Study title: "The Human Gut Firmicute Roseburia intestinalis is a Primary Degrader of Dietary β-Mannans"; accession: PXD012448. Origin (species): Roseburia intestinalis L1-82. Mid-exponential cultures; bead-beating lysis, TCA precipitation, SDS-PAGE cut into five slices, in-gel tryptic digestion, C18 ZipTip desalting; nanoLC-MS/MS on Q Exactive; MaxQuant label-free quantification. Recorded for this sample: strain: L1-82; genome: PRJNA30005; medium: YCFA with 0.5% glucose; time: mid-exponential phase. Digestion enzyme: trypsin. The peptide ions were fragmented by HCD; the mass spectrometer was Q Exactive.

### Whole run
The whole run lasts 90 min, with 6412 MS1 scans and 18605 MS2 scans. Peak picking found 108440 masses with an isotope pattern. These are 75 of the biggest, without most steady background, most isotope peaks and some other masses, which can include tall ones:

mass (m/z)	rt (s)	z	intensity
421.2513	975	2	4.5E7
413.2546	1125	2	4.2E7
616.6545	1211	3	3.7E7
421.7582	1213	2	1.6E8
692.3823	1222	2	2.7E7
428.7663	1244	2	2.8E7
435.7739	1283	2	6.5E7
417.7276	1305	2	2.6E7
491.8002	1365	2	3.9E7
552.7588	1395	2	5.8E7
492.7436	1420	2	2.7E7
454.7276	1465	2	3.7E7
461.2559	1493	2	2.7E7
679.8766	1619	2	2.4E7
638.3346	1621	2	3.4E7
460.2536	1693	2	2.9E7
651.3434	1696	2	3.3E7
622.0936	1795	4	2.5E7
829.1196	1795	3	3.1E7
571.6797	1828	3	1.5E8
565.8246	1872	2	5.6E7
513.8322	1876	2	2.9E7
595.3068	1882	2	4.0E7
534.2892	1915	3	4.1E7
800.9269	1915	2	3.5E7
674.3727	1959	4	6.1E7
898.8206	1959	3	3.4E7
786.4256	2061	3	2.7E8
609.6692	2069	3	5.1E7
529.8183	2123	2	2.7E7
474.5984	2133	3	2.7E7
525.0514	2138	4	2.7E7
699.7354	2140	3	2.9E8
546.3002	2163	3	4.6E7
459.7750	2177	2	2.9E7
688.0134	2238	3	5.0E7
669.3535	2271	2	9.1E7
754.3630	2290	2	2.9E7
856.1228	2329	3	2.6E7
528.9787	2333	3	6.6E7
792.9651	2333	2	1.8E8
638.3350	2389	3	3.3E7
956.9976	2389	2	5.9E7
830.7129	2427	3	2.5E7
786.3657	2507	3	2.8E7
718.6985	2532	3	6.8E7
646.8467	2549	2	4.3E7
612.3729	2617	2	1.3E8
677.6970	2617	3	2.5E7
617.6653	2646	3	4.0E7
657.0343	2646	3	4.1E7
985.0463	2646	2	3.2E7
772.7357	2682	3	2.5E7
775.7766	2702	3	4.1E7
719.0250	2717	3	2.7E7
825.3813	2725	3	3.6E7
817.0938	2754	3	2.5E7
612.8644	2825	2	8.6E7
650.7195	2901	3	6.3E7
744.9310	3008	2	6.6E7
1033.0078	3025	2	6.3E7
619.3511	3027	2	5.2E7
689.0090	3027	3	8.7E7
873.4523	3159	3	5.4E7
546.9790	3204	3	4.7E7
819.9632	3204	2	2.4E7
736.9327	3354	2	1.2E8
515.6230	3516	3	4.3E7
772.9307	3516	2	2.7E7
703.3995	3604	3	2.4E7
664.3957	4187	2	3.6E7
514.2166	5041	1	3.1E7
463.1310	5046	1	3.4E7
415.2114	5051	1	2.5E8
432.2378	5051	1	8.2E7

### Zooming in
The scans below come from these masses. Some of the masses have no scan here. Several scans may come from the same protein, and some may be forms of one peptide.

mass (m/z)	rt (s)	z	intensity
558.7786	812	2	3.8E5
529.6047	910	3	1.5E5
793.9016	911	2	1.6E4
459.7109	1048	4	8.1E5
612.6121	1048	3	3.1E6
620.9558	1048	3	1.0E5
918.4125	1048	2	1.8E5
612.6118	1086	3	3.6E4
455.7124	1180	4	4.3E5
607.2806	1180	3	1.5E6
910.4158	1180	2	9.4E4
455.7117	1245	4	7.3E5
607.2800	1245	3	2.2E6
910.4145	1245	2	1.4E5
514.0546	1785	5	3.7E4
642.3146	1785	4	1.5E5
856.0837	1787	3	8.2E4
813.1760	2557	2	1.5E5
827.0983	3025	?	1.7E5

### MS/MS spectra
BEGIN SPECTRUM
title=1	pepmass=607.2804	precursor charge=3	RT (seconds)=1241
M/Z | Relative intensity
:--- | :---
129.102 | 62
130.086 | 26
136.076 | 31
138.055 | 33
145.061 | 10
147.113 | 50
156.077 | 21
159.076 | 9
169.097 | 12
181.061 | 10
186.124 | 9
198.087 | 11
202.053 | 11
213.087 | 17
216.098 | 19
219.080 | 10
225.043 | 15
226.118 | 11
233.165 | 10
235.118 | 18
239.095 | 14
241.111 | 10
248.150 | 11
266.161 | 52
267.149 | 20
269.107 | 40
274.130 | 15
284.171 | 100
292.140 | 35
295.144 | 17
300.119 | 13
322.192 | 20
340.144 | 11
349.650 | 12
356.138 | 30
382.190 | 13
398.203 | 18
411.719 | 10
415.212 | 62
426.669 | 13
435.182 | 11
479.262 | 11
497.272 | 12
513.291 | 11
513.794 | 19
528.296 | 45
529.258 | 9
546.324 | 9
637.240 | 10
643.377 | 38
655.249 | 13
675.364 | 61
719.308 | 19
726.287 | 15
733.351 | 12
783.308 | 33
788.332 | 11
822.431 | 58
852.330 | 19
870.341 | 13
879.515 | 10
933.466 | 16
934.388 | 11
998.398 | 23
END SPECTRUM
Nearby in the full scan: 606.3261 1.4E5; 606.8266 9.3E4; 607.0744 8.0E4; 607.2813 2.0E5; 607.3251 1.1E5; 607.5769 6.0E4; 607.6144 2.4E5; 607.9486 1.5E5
Assigned peaks: 147.113 is y1+ +K; 284.171 is y2+ +H; 415.212 is y3+ +M; 528.296 is y4+ +I; 675.364 is y5+ +F; 822.431 is y6+ +F; 411.719 is y6++; 219.080 is b2+ +AM[Oxidation]; 356.138 is b3+ +H; 655.249 is b6+ +PDS; 726.287 is b7+ +A; 783.308 is b8+ +G; 870.341 is b9+ +S; 998.398 is b10+ +Q; 129.102 is y1-H2O+; 130.086 is y1-NH3+; 266.161 is y2-H2O+; 933.466 is y7-NH3+; 292.140 is b3-CH4SO+; 435.182 is b4-H2O+; 637.240 is b6-H2O+; 719.308 is b8-CH4SO+; 852.330 is b9-H2O+; 426.669 is b9-H2O++; 145.061 is int GS; 159.076 is int SA; 198.087 is int SQ-H2O; 213.087 is int PD; 216.098 is int SQ; 235.118 is int HP; 241.111 is int MH-CO; 267.149 is int FF-CO; 269.107 is int MH; 295.144 is int FF; 300.119 is int PDS; 382.190 is int IMH; 529.258 is int FIMH
Call: AM[Oxidation]HPDSAGSQFFIMHK (99%)
Protein: Peptidyl-prolyl cis-trans isomerase (ppiB, C7G6M5)

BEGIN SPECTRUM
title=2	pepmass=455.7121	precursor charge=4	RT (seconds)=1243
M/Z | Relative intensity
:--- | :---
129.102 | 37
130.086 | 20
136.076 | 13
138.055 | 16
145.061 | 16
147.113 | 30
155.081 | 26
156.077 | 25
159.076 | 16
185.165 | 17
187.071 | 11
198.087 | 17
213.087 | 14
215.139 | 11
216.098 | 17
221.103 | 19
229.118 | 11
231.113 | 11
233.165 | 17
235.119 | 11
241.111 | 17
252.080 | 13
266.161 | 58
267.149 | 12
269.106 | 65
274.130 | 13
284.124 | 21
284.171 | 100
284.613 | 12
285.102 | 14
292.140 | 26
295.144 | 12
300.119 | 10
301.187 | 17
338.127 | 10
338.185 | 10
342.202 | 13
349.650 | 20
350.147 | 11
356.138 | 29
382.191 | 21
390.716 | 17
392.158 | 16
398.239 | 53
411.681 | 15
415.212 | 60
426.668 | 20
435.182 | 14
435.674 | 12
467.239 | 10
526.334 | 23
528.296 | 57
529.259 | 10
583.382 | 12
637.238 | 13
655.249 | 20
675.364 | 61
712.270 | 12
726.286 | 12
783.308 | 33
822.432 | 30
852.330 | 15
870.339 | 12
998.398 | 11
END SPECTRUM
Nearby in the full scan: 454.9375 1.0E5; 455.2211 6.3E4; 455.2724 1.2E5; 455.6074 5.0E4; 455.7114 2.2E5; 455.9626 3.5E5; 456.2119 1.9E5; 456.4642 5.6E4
The same neutral mass as scan 1, in a different charge state and at about the same time. Recurring here: scan 1's b9+, b10+, y1+, y2+, y3+, y4+, y5+ and y6+.
Assigned peaks: 147.113 is y1+ +K; 284.171 is y2+ +H; 415.212 is y3+ +M; 528.296 is y4+ +I; 675.364 is y5+ +F; 338.185 is y5++; 822.432 is y6+ +F; 356.138 is b3+ +AM[Oxidation]H; 284.613 is b5++ +PD; 655.249 is b6+ +S; 726.286 is b7+ +A; 783.308 is b8+ +G; 392.158 is b8++; 870.339 is b9+ +S; 435.674 is b9++; 998.398 is b10+ +Q; 129.102 is y1-H2O+; 130.086 is y1-NH3+; 266.161 is y2-H2O+; 467.239 is y7-NH3++; 155.081 is b2-CH4SO+; 292.140 is b3-CH4SO+; 338.127 is b3-H2O+; 435.182 is b4-H2O+; 637.238 is b6-H2O+; 852.330 is b9-H2O+; 426.668 is b9-H2O++; 145.061 is int GS; 159.076 is int SA; 198.087 is int SQ-H2O; 213.087 is int PD; 216.098 is int SQ; 235.119 is int HP; 241.111 is int MH-CO; 267.149 is int FF-CO; 269.106 is int MH; 285.102 is int M[Oxidation]H; 295.144 is int FF; 300.119 is int PDS; 350.147 is int HPD; 382.191 is int IMH; 529.259 is int FIMH
Call: AM[Oxidation]HPDSAGSQFFIMHK (99%)
Protein: Peptidyl-prolyl cis-trans isomerase (ppiB, C7G6M5)

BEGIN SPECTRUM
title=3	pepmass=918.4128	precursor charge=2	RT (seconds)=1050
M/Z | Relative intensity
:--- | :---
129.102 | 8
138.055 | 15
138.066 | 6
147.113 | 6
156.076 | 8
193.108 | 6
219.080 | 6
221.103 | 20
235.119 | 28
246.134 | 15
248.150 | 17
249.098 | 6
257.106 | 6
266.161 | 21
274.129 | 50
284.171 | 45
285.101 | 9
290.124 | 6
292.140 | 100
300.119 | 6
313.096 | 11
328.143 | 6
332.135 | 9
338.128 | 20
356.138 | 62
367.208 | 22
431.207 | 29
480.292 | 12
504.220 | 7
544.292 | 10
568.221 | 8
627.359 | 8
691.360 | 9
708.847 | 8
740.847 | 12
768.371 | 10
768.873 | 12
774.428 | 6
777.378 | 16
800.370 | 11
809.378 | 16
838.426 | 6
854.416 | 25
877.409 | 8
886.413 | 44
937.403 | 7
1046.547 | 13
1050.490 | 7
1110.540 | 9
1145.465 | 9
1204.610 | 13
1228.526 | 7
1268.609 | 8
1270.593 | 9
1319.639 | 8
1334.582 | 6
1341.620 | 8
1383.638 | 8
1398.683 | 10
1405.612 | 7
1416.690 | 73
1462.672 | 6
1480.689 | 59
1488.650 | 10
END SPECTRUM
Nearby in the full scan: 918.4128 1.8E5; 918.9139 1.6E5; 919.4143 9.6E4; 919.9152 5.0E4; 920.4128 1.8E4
Compared with scan 1, the neutral mass is about 15.99 Da heavier. Shared peaks include scan 1's b2+, b3+, y1+ and y2+. Shifted by that mass: scan 1's y3+ to 431.207, y4+ to 544.292, y5+ to 691.360, y6+ to 838.426.
Assigned peaks: 147.113 is y1+ +K; 284.171 is y2+ +H; 431.207 is y3+ +M[Oxidation]; 544.292 is y4+ +I; 691.360 is y5+ +F; 838.426 is y6+ +F; 1110.540 is y9+ +GSQ; 1268.609 is y11+ +SA; 1383.638 is y12+ +D; 1480.689 is y13+ +P; 740.847 is y13++; 809.378 is y14++ +H; 219.080 is b2+ +AM[Oxidation]; 356.138 is b3+ +H; 568.221 is b5+ +PD; 1145.465 is b11+; 1405.612 is b13+ +FI; 129.102 is y1-H2O+; 266.161 is y2-H2O+; 367.208 is y3-CH4SO+; 480.292 is y4-CH4SO+; 627.359 is y5-CH4SO+; 774.428 is y6-CH4SO+; 1046.547 is y9-CH4SO+; 1204.610 is y11-CH4SO+; 1319.639 is y12-CH4SO+; 1416.690 is y13-CH4SO+; 1462.672 is y13-H2O+; 708.847 is y13-CH4SO++; 777.378 is y14-CH4SO++; 800.370 is y14-H2O++; 292.140 is b3-CH4SO+; 338.128 is b3-H2O+; 504.220 is b5-CH4SO+; 1341.620 is b13-CH4SO+; 1488.650 is b14-CH4SO+; 328.143 is a3+; 886.413 is precursor-CH4SO++; 300.119 is int PDS
Call: AM[Oxidation]HPDSAGSQFFIM[Oxidation]HK (99%)
Protein: Peptidyl-prolyl cis-trans isomerase (ppiB, C7G6M5)

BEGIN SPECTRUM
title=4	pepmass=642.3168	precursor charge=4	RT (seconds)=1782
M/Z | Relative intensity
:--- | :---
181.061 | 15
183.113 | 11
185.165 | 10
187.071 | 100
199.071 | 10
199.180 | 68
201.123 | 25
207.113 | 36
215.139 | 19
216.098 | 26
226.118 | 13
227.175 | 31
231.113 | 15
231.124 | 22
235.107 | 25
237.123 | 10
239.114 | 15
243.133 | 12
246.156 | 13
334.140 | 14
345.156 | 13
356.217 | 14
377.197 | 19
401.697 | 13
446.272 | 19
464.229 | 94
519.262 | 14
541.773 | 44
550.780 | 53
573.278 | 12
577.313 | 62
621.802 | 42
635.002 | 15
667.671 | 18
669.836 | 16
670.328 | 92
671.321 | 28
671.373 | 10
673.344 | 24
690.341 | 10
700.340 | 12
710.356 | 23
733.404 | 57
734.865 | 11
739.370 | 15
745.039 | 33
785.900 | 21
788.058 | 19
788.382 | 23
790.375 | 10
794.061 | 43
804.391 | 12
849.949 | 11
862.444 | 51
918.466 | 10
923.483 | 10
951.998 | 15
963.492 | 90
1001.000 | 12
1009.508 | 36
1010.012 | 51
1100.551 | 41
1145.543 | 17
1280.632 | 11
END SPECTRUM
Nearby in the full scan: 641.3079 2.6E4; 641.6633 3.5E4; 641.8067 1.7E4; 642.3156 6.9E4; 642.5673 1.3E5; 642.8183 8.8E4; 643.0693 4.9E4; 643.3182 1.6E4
Assigned peaks: 246.156 is y2+ +AR; 377.197 is y3+ +M; 464.229 is y4+ +S; 577.313 is y5+ +L; 733.404 is y7+ +GV; 862.444 is y8+ +E; 963.492 is y9+ +T; 1100.551 is y10+ +H; 550.780 is y10++; 671.373 is y12++ +LK; 785.900 is y14++ +ND; 849.949 is y15++ +K; 923.483 is y16++ +F; 951.998 is y17++ +G; 635.002 is y17+++; 1009.508 is y18++ +N[Deamidated]; 673.344 is y18+++; 745.039 is y20+++ +SQ; 794.061 is y21+++ +F; 187.071 is b2+ +GE; 334.140 is b3+ +F; 541.773 is y10-H2O++; 1001.000 is y18-NH3++; 183.113 is int LS-H2O; 201.123 is int LS; 207.113 is int FS-CO; 216.098 is int SQ; 235.107 is int FS; 239.114 is int HT; 1010.012 is y18++ isotope
Call: GEFSQN[Deamidated]GFKNDLKHTEGVLSMAR (98%)
Protein: Peptidyl-prolyl cis-trans isomerase (ppiB, C7G6M5)

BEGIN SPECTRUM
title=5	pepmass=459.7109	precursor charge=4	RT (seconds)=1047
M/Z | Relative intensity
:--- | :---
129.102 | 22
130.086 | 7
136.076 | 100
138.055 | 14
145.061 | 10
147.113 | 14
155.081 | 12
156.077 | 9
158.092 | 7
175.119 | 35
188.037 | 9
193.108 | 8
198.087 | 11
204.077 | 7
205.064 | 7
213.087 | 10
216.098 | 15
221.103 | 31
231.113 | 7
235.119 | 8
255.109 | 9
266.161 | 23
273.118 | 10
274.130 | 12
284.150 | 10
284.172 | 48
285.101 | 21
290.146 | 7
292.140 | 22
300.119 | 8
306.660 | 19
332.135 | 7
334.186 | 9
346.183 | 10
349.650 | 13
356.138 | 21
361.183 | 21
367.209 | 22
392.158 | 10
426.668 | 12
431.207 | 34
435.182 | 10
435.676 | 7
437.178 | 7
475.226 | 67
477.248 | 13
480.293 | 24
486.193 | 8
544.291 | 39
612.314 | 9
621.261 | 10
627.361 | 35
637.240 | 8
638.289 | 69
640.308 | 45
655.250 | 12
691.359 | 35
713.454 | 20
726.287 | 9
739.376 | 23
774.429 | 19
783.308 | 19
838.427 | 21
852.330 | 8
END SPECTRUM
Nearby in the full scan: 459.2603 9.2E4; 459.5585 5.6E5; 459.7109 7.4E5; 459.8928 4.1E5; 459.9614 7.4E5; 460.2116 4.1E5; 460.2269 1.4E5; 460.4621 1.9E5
Same neutral mass as scan 3, at another charge and at about the same time. Recurring here: scan 3's b3+, y1+, y2+, y3+, y4+, y5+ and y6+.
Assigned peaks: 147.113 is y1+ +K; 284.172 is y2+ +H; 431.207 is y3+ +M[Oxidation]; 544.291 is y4+ +I; 691.359 is y5+ +F; 346.183 is y5++; 838.427 is y6+ +F; 356.138 is b3+ +AM[Oxidation]H; 655.250 is b6+ +PDS; 726.287 is b7+ +A; 783.308 is b8+ +G; 392.158 is b8++; 435.676 is b9++ +S; 129.102 is y1-H2O+; 130.086 is y1-NH3+; 266.161 is y2-H2O+; 367.209 is y3-CH4SO+; 480.293 is y4-CH4SO+; 627.361 is y5-CH4SO+; 774.429 is y6-CH4SO+; 155.081 is b2-CH4SO+; 292.140 is b3-CH4SO+; 435.182 is b4-H2O+; 637.240 is b6-H2O+; 852.330 is b9-H2O+; 426.668 is b9-H2O++; 198.087 is int SAG-H2O; 216.098 is int SAG; 255.109 is int GSQ-H2O; 273.118 is int GSQ; 300.119 is int PDS; 437.178 is int HPDS
Call: AM[Oxidation]HPDSAGSQFFIM[Oxidation]HK (99%)
Protein: Peptidyl-prolyl cis-trans isomerase (ppiB, C7G6M5)
Probable second peptide in the scan: SGKGFYVYNADR/3 at m/z 459.56, with 145.061 is b2+; 175.119 is y1+; 290.146 is y2+; 361.183 is y3+; 475.226 is y4+; 477.248 is b5+; 638.289 is y5+; 640.308 is b6+; 739.376 is b7+

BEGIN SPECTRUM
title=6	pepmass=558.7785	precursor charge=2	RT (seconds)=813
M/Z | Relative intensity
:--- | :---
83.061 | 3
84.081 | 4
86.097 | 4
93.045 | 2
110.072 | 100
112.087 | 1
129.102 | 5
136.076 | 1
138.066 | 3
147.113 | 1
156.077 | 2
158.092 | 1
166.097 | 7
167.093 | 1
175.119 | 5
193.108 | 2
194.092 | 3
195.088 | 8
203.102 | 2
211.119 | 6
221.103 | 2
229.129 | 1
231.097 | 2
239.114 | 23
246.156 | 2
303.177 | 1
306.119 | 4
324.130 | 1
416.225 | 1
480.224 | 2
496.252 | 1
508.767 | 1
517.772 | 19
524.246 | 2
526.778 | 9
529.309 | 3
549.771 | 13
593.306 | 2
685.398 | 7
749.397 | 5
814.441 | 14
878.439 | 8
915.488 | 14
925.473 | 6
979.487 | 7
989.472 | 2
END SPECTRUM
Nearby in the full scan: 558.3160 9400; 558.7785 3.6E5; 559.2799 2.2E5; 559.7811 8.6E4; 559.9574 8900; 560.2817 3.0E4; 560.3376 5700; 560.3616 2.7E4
Assigned peaks: 175.119 is y1+ +R; 246.156 is y2+ +A; 480.224 is y4+ +SM[Oxidation]; 593.306 is y5+ +L; 749.397 is y7+ +GV; 878.439 is y8+ +E; 979.487 is y9+ +T; 239.114 is b2+ +HT; 524.246 is b5+ +EGV; 158.092 is y1-NH3+; 229.129 is y2-NH3+; 416.225 is y4-CH4SO+; 529.309 is y5-CH4SO+; 685.398 is y7-CH4SO+; 814.441 is y8-CH4SO+; 915.488 is y9-CH4SO+; 221.103 is b2-H2O+; 211.119 is a2+; 496.252 is a5+; 526.778 is precursor-CH4SO++; 549.771 is precursor-H2O++; 203.102 is int TE-CO; 231.097 is int TE; 86.097 is immonium L/I; 110.072 is immonium H; 112.087 is immonium R-NH3
Call: HTEGVLSM[Oxidation]AR (99%)
Protein: Peptidyl-prolyl cis-trans isomerase (ppiB, C7G6M5)

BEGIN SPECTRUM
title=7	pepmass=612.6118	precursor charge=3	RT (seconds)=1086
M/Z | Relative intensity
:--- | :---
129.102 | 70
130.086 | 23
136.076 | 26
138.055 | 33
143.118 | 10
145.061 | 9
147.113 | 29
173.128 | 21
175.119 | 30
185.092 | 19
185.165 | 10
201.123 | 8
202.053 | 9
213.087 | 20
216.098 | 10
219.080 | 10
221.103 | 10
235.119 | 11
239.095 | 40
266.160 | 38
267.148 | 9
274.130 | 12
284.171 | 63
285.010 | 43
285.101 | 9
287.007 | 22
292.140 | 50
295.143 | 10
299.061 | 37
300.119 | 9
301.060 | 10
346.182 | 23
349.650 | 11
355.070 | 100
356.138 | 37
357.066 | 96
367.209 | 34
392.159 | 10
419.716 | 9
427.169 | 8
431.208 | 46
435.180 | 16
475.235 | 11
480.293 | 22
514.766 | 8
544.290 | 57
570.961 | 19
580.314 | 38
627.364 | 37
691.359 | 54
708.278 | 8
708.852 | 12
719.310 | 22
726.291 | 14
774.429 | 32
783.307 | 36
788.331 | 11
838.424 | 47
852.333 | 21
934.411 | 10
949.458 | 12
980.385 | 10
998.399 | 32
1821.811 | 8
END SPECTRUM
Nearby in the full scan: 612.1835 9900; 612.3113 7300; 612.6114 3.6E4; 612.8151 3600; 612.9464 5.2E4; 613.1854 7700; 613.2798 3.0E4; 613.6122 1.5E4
The same neutral mass as scan 5, at another charge. Shared peaks include that scan's b8++, y1+, y2+, y3+, y4+, y5+, y5++ and y6+.
Assigned peaks: 147.113 is y1+ +K; 284.171 is y2+ +H; 431.208 is y3+ +M[Oxidation]; 544.290 is y4+ +I; 691.359 is y5+ +F; 346.182 is y5++; 838.424 is y6+ +F; 419.716 is y6++; 219.080 is b2+ +AM[Oxidation]; 356.138 is b3+ +H; 726.291 is b7+; 783.307 is b8+ +G; 392.159 is b8++; 998.399 is b10+ +SQ; 129.102 is y1-H2O+; 130.086 is y1-NH3+; 266.160 is y2-H2O+; 267.148 is y2-NH3+; 367.209 is y3-CH4SO+; 480.293 is y4-CH4SO+; 627.364 is y5-CH4SO+; 774.429 is y6-CH4SO+; 949.458 is y7-NH3+; 475.235 is y7-NH3++; 292.140 is b3-CH4SO+; 435.180 is b4-H2O+; 708.278 is b7-H2O+; 719.310 is b8-CH4SO+; 852.333 is b9-H2O+; 980.385 is b10-H2O+; 216.098 is int SAG; 300.119 is int PDS
Call: AM[Oxidation]HPDSAGSQFFIM[Oxidation]HK (99%)
Protein: Peptidyl-prolyl cis-trans isomerase (ppiB, C7G6M5)

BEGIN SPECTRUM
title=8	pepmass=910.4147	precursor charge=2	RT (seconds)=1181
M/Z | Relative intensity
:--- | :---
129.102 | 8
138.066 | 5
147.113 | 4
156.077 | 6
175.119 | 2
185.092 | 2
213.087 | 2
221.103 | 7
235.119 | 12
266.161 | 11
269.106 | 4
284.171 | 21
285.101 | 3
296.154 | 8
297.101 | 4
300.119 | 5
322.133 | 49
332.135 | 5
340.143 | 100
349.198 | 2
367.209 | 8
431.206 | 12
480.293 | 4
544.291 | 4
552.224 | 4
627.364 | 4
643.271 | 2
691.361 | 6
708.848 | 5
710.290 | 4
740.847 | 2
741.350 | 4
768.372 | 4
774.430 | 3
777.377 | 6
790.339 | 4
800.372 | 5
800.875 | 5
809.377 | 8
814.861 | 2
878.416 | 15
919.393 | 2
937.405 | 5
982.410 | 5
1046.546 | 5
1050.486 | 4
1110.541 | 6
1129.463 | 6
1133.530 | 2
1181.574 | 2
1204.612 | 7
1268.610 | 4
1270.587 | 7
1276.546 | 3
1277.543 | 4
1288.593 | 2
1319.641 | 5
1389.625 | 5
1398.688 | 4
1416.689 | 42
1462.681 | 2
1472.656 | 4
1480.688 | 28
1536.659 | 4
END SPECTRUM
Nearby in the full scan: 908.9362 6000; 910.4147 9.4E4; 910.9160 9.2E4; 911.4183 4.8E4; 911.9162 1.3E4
Compared with scan 3, this peptide measures about 16.00 Da lighter. Shared peaks include scan 3's y3+, y4+, y5+, y9+, y11+, y13+, y13++ and y14++. Shifted by that mass: scan 3's b3+ to 340.143, b5+ to 552.224, b11+ to 1129.463, b13+ to 1389.625.
Assigned peaks: 147.113 is y1+ +K; 284.171 is y2+ +H; 431.206 is y3+ +M[Oxidation]; 544.291 is y4+ +I; 691.361 is y5+ +F; 1110.541 is y9+; 1181.574 is y10+ +A; 1268.610 is y11+ +S; 1480.688 is y13+ +PD; 740.847 is y13++; 809.377 is y14++ +H; 340.143 is b3+ +AMH; 552.224 is b5+ +PD; 710.290 is b7+ +SA; 982.410 is b10+ +GSQ; 1129.463 is b11+ +F; 1276.546 is b12+ +F; 1389.625 is b13+ +I; 1536.659 is b14+ +M[Oxidation]; 129.102 is y1-H2O+; 266.161 is y2-H2O+; 367.209 is y3-CH4SO+; 480.293 is y4-CH4SO+; 627.364 is y5-CH4SO+; 774.430 is y6-CH4SO+; 1046.546 is y9-CH4SO+; 1204.612 is y11-CH4SO+; 1319.641 is y12-CH4SO+; 1416.689 is y13-CH4SO+; 1462.681 is y13-H2O+; 708.848 is y13-CH4SO++; 777.377 is y14-CH4SO++; 800.372 is y14-H2O++; 322.133 is b3-H2O+; 1472.656 is b14-CH4SO+; 878.416 is precursor-CH4SO++; 185.092 is int PD-CO; 213.087 is int PD; 235.119 is int HP; 269.106 is int MH; 285.101 is int M[Oxidation]H; 300.119 is int PDS; 800.875 is y14-H2O++ isotope; 1277.543 is b12+ isotope
Call: AMHPDSAGSQFFIM[Oxidation]HK (99%)
Protein: Peptidyl-prolyl cis-trans isomerase (ppiB, C7G6M5)

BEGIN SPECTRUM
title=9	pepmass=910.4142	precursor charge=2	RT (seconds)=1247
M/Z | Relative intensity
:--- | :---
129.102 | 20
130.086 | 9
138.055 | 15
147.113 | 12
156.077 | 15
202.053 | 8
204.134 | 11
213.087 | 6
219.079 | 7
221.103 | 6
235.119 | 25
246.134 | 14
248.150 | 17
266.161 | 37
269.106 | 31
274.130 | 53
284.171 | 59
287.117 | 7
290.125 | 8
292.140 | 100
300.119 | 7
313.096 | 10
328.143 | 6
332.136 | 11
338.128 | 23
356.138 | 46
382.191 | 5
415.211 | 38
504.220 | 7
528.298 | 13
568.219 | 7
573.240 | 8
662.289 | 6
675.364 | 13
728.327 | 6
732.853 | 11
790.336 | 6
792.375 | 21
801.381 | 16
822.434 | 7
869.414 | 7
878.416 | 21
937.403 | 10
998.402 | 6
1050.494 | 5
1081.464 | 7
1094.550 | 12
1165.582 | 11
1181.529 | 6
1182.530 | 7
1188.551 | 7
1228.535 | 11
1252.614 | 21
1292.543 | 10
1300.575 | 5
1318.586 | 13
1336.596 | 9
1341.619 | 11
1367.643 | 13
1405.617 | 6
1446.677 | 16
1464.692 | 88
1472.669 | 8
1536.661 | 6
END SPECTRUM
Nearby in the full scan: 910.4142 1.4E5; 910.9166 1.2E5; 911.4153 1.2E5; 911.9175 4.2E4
Same precursor as scan 8. A modification may sit on another residue here, which would move the fragments between the two sites. Shared peaks include that scan's b14+, y1+ and y2+.
Assigned peaks: 147.113 is y1+ +K; 284.171 is y2+ +H; 415.211 is y3+ +M; 528.298 is y4+ +I; 675.364 is y5+ +F; 822.434 is y6+ +F; 1094.550 is y9+ +GSQ; 1165.582 is y10+ +A; 1252.614 is y11+ +S; 1367.643 is y12+ +D; 1464.692 is y13+ +P; 732.853 is y13++; 801.381 is y14++ +H; 219.079 is b2+ +AM[Oxidation]; 356.138 is b3+ +H; 568.219 is b5+ +PD; 998.402 is b10+; 573.240 is b11++ +F; 1292.543 is b12+ +F; 1405.617 is b13+ +I; 1536.661 is b14+ +M; 129.102 is y1-H2O+; 130.086 is y1-NH3+; 266.161 is y2-H2O+; 1446.677 is y13-H2O+; 792.375 is y14-H2O++; 292.140 is b3-CH4SO+; 338.128 is b3-H2O+; 504.220 is b5-CH4SO+; 662.289 is b7-CH4SO+; 1081.464 is b11-CH4SO+; 1228.535 is b12-CH4SO+; 1341.619 is b13-CH4SO+; 1472.669 is b14-CH4SO+; 328.143 is a3+; 878.416 is precursor-CH4SO++; 213.087 is int PD; 235.119 is int HP; 269.106 is int MH; 300.119 is int PDS; 382.191 is int IMH
Call: AM[Oxidation]HPDSAGSQFFIMHK (99%)
Protein: Peptidyl-prolyl cis-trans isomerase (ppiB, C7G6M5)

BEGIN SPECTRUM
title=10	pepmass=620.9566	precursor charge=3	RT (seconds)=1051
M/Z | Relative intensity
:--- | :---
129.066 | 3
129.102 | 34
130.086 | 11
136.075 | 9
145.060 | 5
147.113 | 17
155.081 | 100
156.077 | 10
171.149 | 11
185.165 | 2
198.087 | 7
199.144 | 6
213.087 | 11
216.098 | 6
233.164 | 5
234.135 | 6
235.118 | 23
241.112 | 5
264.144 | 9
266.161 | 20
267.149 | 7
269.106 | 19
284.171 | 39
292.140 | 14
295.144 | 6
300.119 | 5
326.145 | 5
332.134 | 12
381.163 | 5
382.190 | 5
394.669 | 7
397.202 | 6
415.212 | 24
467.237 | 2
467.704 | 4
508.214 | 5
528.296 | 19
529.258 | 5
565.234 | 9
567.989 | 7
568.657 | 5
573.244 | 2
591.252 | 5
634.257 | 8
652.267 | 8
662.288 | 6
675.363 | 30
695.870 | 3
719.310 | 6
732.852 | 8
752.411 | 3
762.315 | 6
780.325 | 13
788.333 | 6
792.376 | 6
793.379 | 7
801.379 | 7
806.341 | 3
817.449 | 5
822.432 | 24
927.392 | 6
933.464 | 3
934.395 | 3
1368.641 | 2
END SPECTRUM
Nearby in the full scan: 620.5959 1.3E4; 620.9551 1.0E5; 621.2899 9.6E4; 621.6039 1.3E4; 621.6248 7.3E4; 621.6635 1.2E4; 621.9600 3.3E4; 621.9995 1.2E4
Relative to scan 1, the neutral mass is about 41.03 Da heavier. The peaks in common include that scan's y1+, y2+, y3+, y4+, y5+ and y6+.
Assigned peaks: 147.113 is y1+ +K; 284.171 is y2+ +H; 415.212 is y3+ +M; 528.296 is y4+ +I; 675.363 is y5+ +F; 822.432 is y6+ +F; 732.852 is y13++; 801.379 is y14++ +H; 129.066 is b1+ +[Carbamidomethyl]-A; 129.102 is y1-H2O+; 130.086 is y1-NH3+; 266.161 is y2-H2O+; 397.202 is y3-H2O+; 933.464 is y7-NH3+; 467.237 is y7-NH3++; 792.376 is y14-H2O++; 198.087 is int SAG-H2O; 216.098 is int SAG; 300.119 is int PDS; 382.190 is int IMH; 529.258 is int FIMH
Call: [Carbamidomethyl]-AMHPDSAGSQFFIMHK (80%) / another sequence or form (20%)
Protein: Peptidyl-prolyl cis-trans isomerase (ppiB, C7G6M5), if the peptide is right

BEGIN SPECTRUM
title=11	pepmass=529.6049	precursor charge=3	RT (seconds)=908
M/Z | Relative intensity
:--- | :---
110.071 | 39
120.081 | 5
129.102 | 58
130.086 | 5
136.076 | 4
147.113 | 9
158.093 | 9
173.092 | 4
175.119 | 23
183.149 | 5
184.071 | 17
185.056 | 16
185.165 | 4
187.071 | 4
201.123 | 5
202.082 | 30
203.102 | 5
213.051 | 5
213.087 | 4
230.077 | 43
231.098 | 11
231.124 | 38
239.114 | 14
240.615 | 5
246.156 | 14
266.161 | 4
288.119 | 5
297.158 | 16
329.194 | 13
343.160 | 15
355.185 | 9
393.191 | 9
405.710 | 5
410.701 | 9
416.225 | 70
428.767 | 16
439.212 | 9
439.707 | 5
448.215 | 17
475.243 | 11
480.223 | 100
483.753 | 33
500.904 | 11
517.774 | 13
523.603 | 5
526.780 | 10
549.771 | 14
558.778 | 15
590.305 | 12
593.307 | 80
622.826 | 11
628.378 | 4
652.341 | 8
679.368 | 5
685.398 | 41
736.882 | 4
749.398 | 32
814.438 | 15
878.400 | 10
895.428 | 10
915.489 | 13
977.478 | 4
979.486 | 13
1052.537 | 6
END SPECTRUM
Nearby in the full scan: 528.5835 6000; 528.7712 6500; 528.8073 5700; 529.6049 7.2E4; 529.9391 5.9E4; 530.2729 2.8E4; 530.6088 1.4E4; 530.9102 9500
Relative to scan 6, the neutral mass is about 470.25 Da heavier. Shared peaks include scan 6's y1+, y2+, y4+, y5+, y7+ and y9+.
Assigned peaks: 175.119 is y1+ +R; 246.156 is y2+ +A; 393.191 is y3+ +M[Oxidation]; 480.223 is y4+ +S; 240.615 is y4++; 593.307 is y5+ +L; 297.158 is y5++; 749.398 is y7+ +GV; 979.486 is y9+ +TE; 558.778 is y10++ +H; 622.826 is y11++ +K; 679.368 is y12++ +L; 736.882 is y13++ +D; 230.077 is b2+ +ND; 343.160 is b3+ +L; 355.185 is b6++ +KHT; 895.428 is b8+ +EG; 448.215 is b8++; 158.093 is y1-NH3+; 329.194 is y3-CH4SO+; 416.225 is y4-CH4SO+; 628.378 is y6-CH4SO+; 685.398 is y7-CH4SO+; 814.438 is y8-CH4SO+; 915.489 is y9-CH4SO+; 526.780 is y10-CH4SO++; 549.771 is y10-H2O++; 213.051 is b2-NH3+; 590.305 is b5-H2O+; 410.701 is b7-H2O++; 878.400 is b8-NH3+; 439.212 is b8-H2O++; 439.707 is b8-NH3++; 202.082 is a2+; 523.603 is precursor-H2O+++; 187.071 is int EG; 201.123 is int LS; 203.102 is int TE-CO; 213.087 is int TE-H2O; 231.098 is int TE; 239.114 is int HT; 266.161 is int KH; 288.119 is int TEG; 110.071 is immonium H
Call: NDLKHTEGVLSM[Oxidation]AR (99%)
Protein: Peptidyl-prolyl cis-trans isomerase (ppiB, C7G6M5)

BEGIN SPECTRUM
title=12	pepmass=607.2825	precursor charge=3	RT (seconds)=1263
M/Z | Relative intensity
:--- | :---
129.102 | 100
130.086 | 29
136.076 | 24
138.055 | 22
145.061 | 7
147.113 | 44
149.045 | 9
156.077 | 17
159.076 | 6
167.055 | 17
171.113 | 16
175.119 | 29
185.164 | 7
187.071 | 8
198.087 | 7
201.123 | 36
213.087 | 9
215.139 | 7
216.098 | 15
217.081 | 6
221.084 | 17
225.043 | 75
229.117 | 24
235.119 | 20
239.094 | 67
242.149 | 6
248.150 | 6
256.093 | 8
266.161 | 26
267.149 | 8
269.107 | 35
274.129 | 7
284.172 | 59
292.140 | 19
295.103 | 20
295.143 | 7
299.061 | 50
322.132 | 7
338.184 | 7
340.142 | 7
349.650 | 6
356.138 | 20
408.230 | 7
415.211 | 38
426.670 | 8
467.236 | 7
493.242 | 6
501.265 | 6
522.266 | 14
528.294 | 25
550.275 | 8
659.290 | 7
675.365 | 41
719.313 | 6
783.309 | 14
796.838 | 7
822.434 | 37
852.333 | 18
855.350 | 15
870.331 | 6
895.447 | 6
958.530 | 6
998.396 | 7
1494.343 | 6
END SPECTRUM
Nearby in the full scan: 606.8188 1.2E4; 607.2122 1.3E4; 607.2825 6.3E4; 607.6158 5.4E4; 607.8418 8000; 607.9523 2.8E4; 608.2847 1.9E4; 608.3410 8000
The same precursor as scan 1 and at about the same time. Shared peaks include scan 1's b9+, b10+, y1+, y2+, y3+, y4+, y5+ and y6+.
Assigned peaks: 147.113 is y1+ +K; 284.172 is y2+ +H; 415.211 is y3+ +M; 528.294 is y4+ +I; 675.365 is y5+ +F; 338.184 is y5++; 822.434 is y6+ +F; 356.138 is b3+ +AM[Oxidation]H; 783.309 is b8+; 870.331 is b9+ +S; 998.396 is b10+ +Q; 129.102 is y1-H2O+; 130.086 is y1-NH3+; 266.161 is y2-H2O+; 267.149 is y2-NH3+; 467.236 is y7-NH3++; 292.140 is b3-CH4SO+; 719.313 is b8-CH4SO+; 852.333 is b9-H2O+; 426.670 is b9-H2O++; 198.087 is int SAG-H2O; 216.098 is int SAG; 408.230 is int FFI
Call: AM[Oxidation]HPDSAGSQFFIMHK (99%)
Protein: Peptidyl-prolyl cis-trans isomerase (ppiB, C7G6M5)

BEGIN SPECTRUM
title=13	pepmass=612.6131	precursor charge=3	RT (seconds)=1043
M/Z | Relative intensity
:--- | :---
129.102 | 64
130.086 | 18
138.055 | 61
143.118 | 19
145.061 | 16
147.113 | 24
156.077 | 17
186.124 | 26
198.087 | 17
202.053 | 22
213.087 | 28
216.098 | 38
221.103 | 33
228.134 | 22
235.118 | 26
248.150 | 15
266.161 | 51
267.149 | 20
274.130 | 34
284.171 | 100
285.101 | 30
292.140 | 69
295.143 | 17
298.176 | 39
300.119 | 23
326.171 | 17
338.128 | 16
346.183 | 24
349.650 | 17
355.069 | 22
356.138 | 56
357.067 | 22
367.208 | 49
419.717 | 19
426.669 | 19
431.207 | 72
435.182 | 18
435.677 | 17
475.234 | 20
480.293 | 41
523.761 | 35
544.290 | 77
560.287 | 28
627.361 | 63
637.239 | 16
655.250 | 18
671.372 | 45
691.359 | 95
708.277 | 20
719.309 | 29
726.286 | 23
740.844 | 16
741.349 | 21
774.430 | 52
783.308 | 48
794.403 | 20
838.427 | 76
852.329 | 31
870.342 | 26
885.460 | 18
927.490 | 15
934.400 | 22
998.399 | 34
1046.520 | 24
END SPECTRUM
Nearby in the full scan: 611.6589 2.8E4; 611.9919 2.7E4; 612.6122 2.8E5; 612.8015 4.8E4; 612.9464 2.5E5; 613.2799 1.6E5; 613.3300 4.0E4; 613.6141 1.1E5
Same neutral mass as scan 5, at another charge and at about the same time. The peaks in common include scan 5's b9++, y1+, y2+, y3+, y4+, y5+, y5++ and y6+.
Assigned peaks: 147.113 is y1+ +K; 284.171 is y2+ +H; 431.207 is y3+ +M[Oxidation]; 544.290 is y4+ +I; 691.359 is y5+ +F; 346.183 is y5++; 838.427 is y6+ +F; 419.717 is y6++; 740.844 is y13++; 356.138 is b3+ +AM[Oxidation]H; 655.250 is b6+ +PDS; 726.286 is b7+ +A; 783.308 is b8+ +G; 870.342 is b9+ +S; 435.677 is b9++; 998.399 is b10+ +Q; 129.102 is y1-H2O+; 130.086 is y1-NH3+; 266.161 is y2-H2O+; 367.208 is y3-CH4SO+; 480.293 is y4-CH4SO+; 627.361 is y5-CH4SO+; 774.430 is y6-CH4SO+; 475.234 is y7-NH3++; 292.140 is b3-CH4SO+; 338.128 is b3-H2O+; 435.182 is b4-H2O+; 637.239 is b6-H2O+; 708.277 is b7-H2O+; 719.309 is b8-CH4SO+; 852.329 is b9-H2O+; 426.669 is b9-H2O++; 934.400 is b10-CH4SO+; 145.061 is int GS; 198.087 is int SQ-H2O; 213.087 is int PD; 216.098 is int SQ; 235.118 is int HP; 267.149 is int FF-CO; 285.101 is int M[Oxidation]H; 295.143 is int FF; 300.119 is int PDS; 741.349 is y13++ isotope
Call: AM[Oxidation]HPDSAGSQFFIM[Oxidation]HK (99%)
Protein: Peptidyl-prolyl cis-trans isomerase (ppiB, C7G6M5)

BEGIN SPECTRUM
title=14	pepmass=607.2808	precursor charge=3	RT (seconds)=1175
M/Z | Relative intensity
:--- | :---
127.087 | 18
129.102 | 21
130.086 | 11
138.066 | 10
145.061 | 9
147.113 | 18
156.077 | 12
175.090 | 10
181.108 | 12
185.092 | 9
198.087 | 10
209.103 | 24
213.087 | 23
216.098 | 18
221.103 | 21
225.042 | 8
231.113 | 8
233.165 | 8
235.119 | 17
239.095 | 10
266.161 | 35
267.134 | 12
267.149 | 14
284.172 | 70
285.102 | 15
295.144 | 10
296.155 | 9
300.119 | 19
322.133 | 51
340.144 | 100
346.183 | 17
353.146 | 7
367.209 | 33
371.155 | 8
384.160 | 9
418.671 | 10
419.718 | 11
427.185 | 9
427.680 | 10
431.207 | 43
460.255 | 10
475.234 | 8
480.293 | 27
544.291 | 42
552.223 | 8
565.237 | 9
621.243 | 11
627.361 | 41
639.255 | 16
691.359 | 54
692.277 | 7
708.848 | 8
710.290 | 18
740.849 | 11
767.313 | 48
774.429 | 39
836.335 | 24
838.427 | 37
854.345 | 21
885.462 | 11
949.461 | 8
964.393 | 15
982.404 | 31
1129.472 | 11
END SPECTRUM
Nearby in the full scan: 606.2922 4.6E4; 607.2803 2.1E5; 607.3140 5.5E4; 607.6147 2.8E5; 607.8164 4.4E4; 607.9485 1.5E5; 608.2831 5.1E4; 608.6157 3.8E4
The same neutral mass as scan 8, in a different charge state and at about the same time. The peaks in common include that scan's b10+, b11+, y1+, y2+, y3+, y4+, y5+ and y13++.
Assigned peaks: 147.113 is y1+ +K; 284.172 is y2+ +H; 431.207 is y3+ +M[Oxidation]; 544.291 is y4+ +I; 691.359 is y5+ +F; 346.183 is y5++; 838.427 is y6+ +F; 419.718 is y6++; 740.849 is y13++; 340.144 is b3+ +AMH; 552.223 is b5+ +PD; 639.255 is b6+ +S; 710.290 is b7+ +A; 767.313 is b8+ +G; 384.160 is b8++; 854.345 is b9+ +S; 427.680 is b9++; 982.404 is b10+ +Q; 1129.472 is b11+ +F; 565.237 is b11++; 129.102 is y1-H2O+; 130.086 is y1-NH3+; 266.161 is y2-H2O+; 367.209 is y3-CH4SO+; 480.293 is y4-CH4SO+; 627.361 is y5-CH4SO+; 774.429 is y6-CH4SO+; 949.461 is y7-NH3+; 475.234 is y7-NH3++; 708.848 is y13-CH4SO++; 322.133 is b3-H2O+; 621.243 is b6-H2O+; 692.277 is b7-H2O+; 836.335 is b9-H2O+; 418.671 is b9-H2O++; 964.393 is b10-H2O+; 175.090 is a2+; 145.061 is int GS; 185.092 is int PD-CO; 198.087 is int SQ-H2O; 213.087 is int PD; 216.098 is int SQ; 235.119 is int HP; 267.149 is int FF-CO; 285.102 is int M[Oxidation]H; 295.144 is int FF; 300.119 is int PDS; 371.155 is int PDSA
Call: AMHPDSAGSQFFIM[Oxidation]HK (99%)
Protein: Peptidyl-prolyl cis-trans isomerase (ppiB, C7G6M5)

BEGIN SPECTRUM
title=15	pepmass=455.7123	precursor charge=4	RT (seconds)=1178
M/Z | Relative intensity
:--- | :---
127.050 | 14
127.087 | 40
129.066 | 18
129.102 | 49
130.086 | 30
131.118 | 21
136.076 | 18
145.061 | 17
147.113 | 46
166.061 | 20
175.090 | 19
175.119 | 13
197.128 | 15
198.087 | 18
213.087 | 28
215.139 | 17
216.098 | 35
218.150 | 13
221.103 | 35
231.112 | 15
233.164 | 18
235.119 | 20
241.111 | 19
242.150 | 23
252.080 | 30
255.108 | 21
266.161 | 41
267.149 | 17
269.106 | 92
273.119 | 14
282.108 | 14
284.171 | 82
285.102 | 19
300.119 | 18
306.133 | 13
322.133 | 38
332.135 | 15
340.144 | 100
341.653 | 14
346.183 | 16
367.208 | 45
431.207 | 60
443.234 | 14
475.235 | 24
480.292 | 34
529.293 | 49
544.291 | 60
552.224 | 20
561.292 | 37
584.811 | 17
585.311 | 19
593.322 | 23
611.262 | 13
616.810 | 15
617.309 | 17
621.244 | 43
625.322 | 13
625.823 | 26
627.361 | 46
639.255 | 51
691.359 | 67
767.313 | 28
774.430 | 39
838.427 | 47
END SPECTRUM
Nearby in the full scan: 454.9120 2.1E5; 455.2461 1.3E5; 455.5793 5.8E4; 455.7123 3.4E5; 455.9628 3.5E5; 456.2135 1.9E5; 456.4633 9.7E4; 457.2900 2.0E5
Same neutral mass as scan 14, in a different charge state and at about the same time. The peaks in common include that scan's b8+, y1+, y2+, y3+, y4+, y5+, y5++ and y6+.
Assigned peaks: 147.113 is y1+ +K; 284.171 is y2+ +H; 431.207 is y3+ +M[Oxidation]; 544.291 is y4+ +I; 691.359 is y5+ +F; 346.183 is y5++; 838.427 is y6+ +F; 340.144 is b3+ +AMH; 552.224 is b5+ +PD; 639.255 is b6+ +S; 767.313 is b8+ +AG; 129.102 is y1-H2O+; 130.086 is y1-NH3+; 266.161 is y2-H2O+; 367.208 is y3-CH4SO+; 480.292 is y4-CH4SO+; 627.361 is y5-CH4SO+; 774.430 is y6-CH4SO+; 475.235 is y7-NH3++; 322.133 is b3-H2O+; 621.244 is b6-H2O+; 175.090 is a2+; 611.262 is a6+; 198.087 is int SAG-H2O; 216.098 is int SAG; 255.108 is int GSQ-H2O; 273.119 is int GSQ; 282.108 is int PDS-H2O; 300.119 is int PDS
Call: AMHPDSAGSQFFIM[Oxidation]HK (99%)
Protein: Peptidyl-prolyl cis-trans isomerase (ppiB, C7G6M5)

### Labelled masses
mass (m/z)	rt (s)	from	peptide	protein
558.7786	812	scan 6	HTEGVLSM[Oxidation]AR	ppiB
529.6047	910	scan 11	NDLKHTEGVLSM[Oxidation]AR	ppiB
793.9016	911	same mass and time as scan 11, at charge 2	NDLKHTEGVLSM[Oxidation]AR	ppiB
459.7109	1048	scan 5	AM[Oxidation]HPDSAGSQFFIM[Oxidation]HK	ppiB
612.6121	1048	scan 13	AM[Oxidation]HPDSAGSQFFIM[Oxidation]HK	ppiB
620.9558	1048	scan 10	[Carbamidomethyl]-AMHPDSAGSQFFIMHK (uncertain)	ppiB, if the peptide is right
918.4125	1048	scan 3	AM[Oxidation]HPDSAGSQFFIM[Oxidation]HK	ppiB
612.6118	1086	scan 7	AM[Oxidation]HPDSAGSQFFIM[Oxidation]HK	ppiB
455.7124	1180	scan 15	AMHPDSAGSQFFIM[Oxidation]HK	ppiB
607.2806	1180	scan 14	AMHPDSAGSQFFIM[Oxidation]HK	ppiB
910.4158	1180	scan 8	AMHPDSAGSQFFIM[Oxidation]HK	ppiB
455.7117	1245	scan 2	AM[Oxidation]HPDSAGSQFFIMHK	ppiB
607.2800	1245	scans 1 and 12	AM[Oxidation]HPDSAGSQFFIMHK	ppiB
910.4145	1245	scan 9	AM[Oxidation]HPDSAGSQFFIMHK	ppiB
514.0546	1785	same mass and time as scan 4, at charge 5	GEFSQN[Deamidated]GFKNDLKHTEGVLSMAR	ppiB
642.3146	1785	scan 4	GEFSQN[Deamidated]GFKNDLKHTEGVLSMAR	ppiB
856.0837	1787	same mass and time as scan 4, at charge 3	GEFSQN[Deamidated]GFKNDLKHTEGVLSMAR	ppiB
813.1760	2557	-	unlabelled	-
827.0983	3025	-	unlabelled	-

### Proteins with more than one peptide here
- Scans 1, 2, 3, 4, 5, 6, 7, 8, 9, 11, 12, 13, 14 and 15: 4 peptides of Peptidyl-prolyl cis-trans isomerase (ppiB, C7G6M5). These scans cover residues 74-112 of its 172 residues. Scan 10 may belong here too.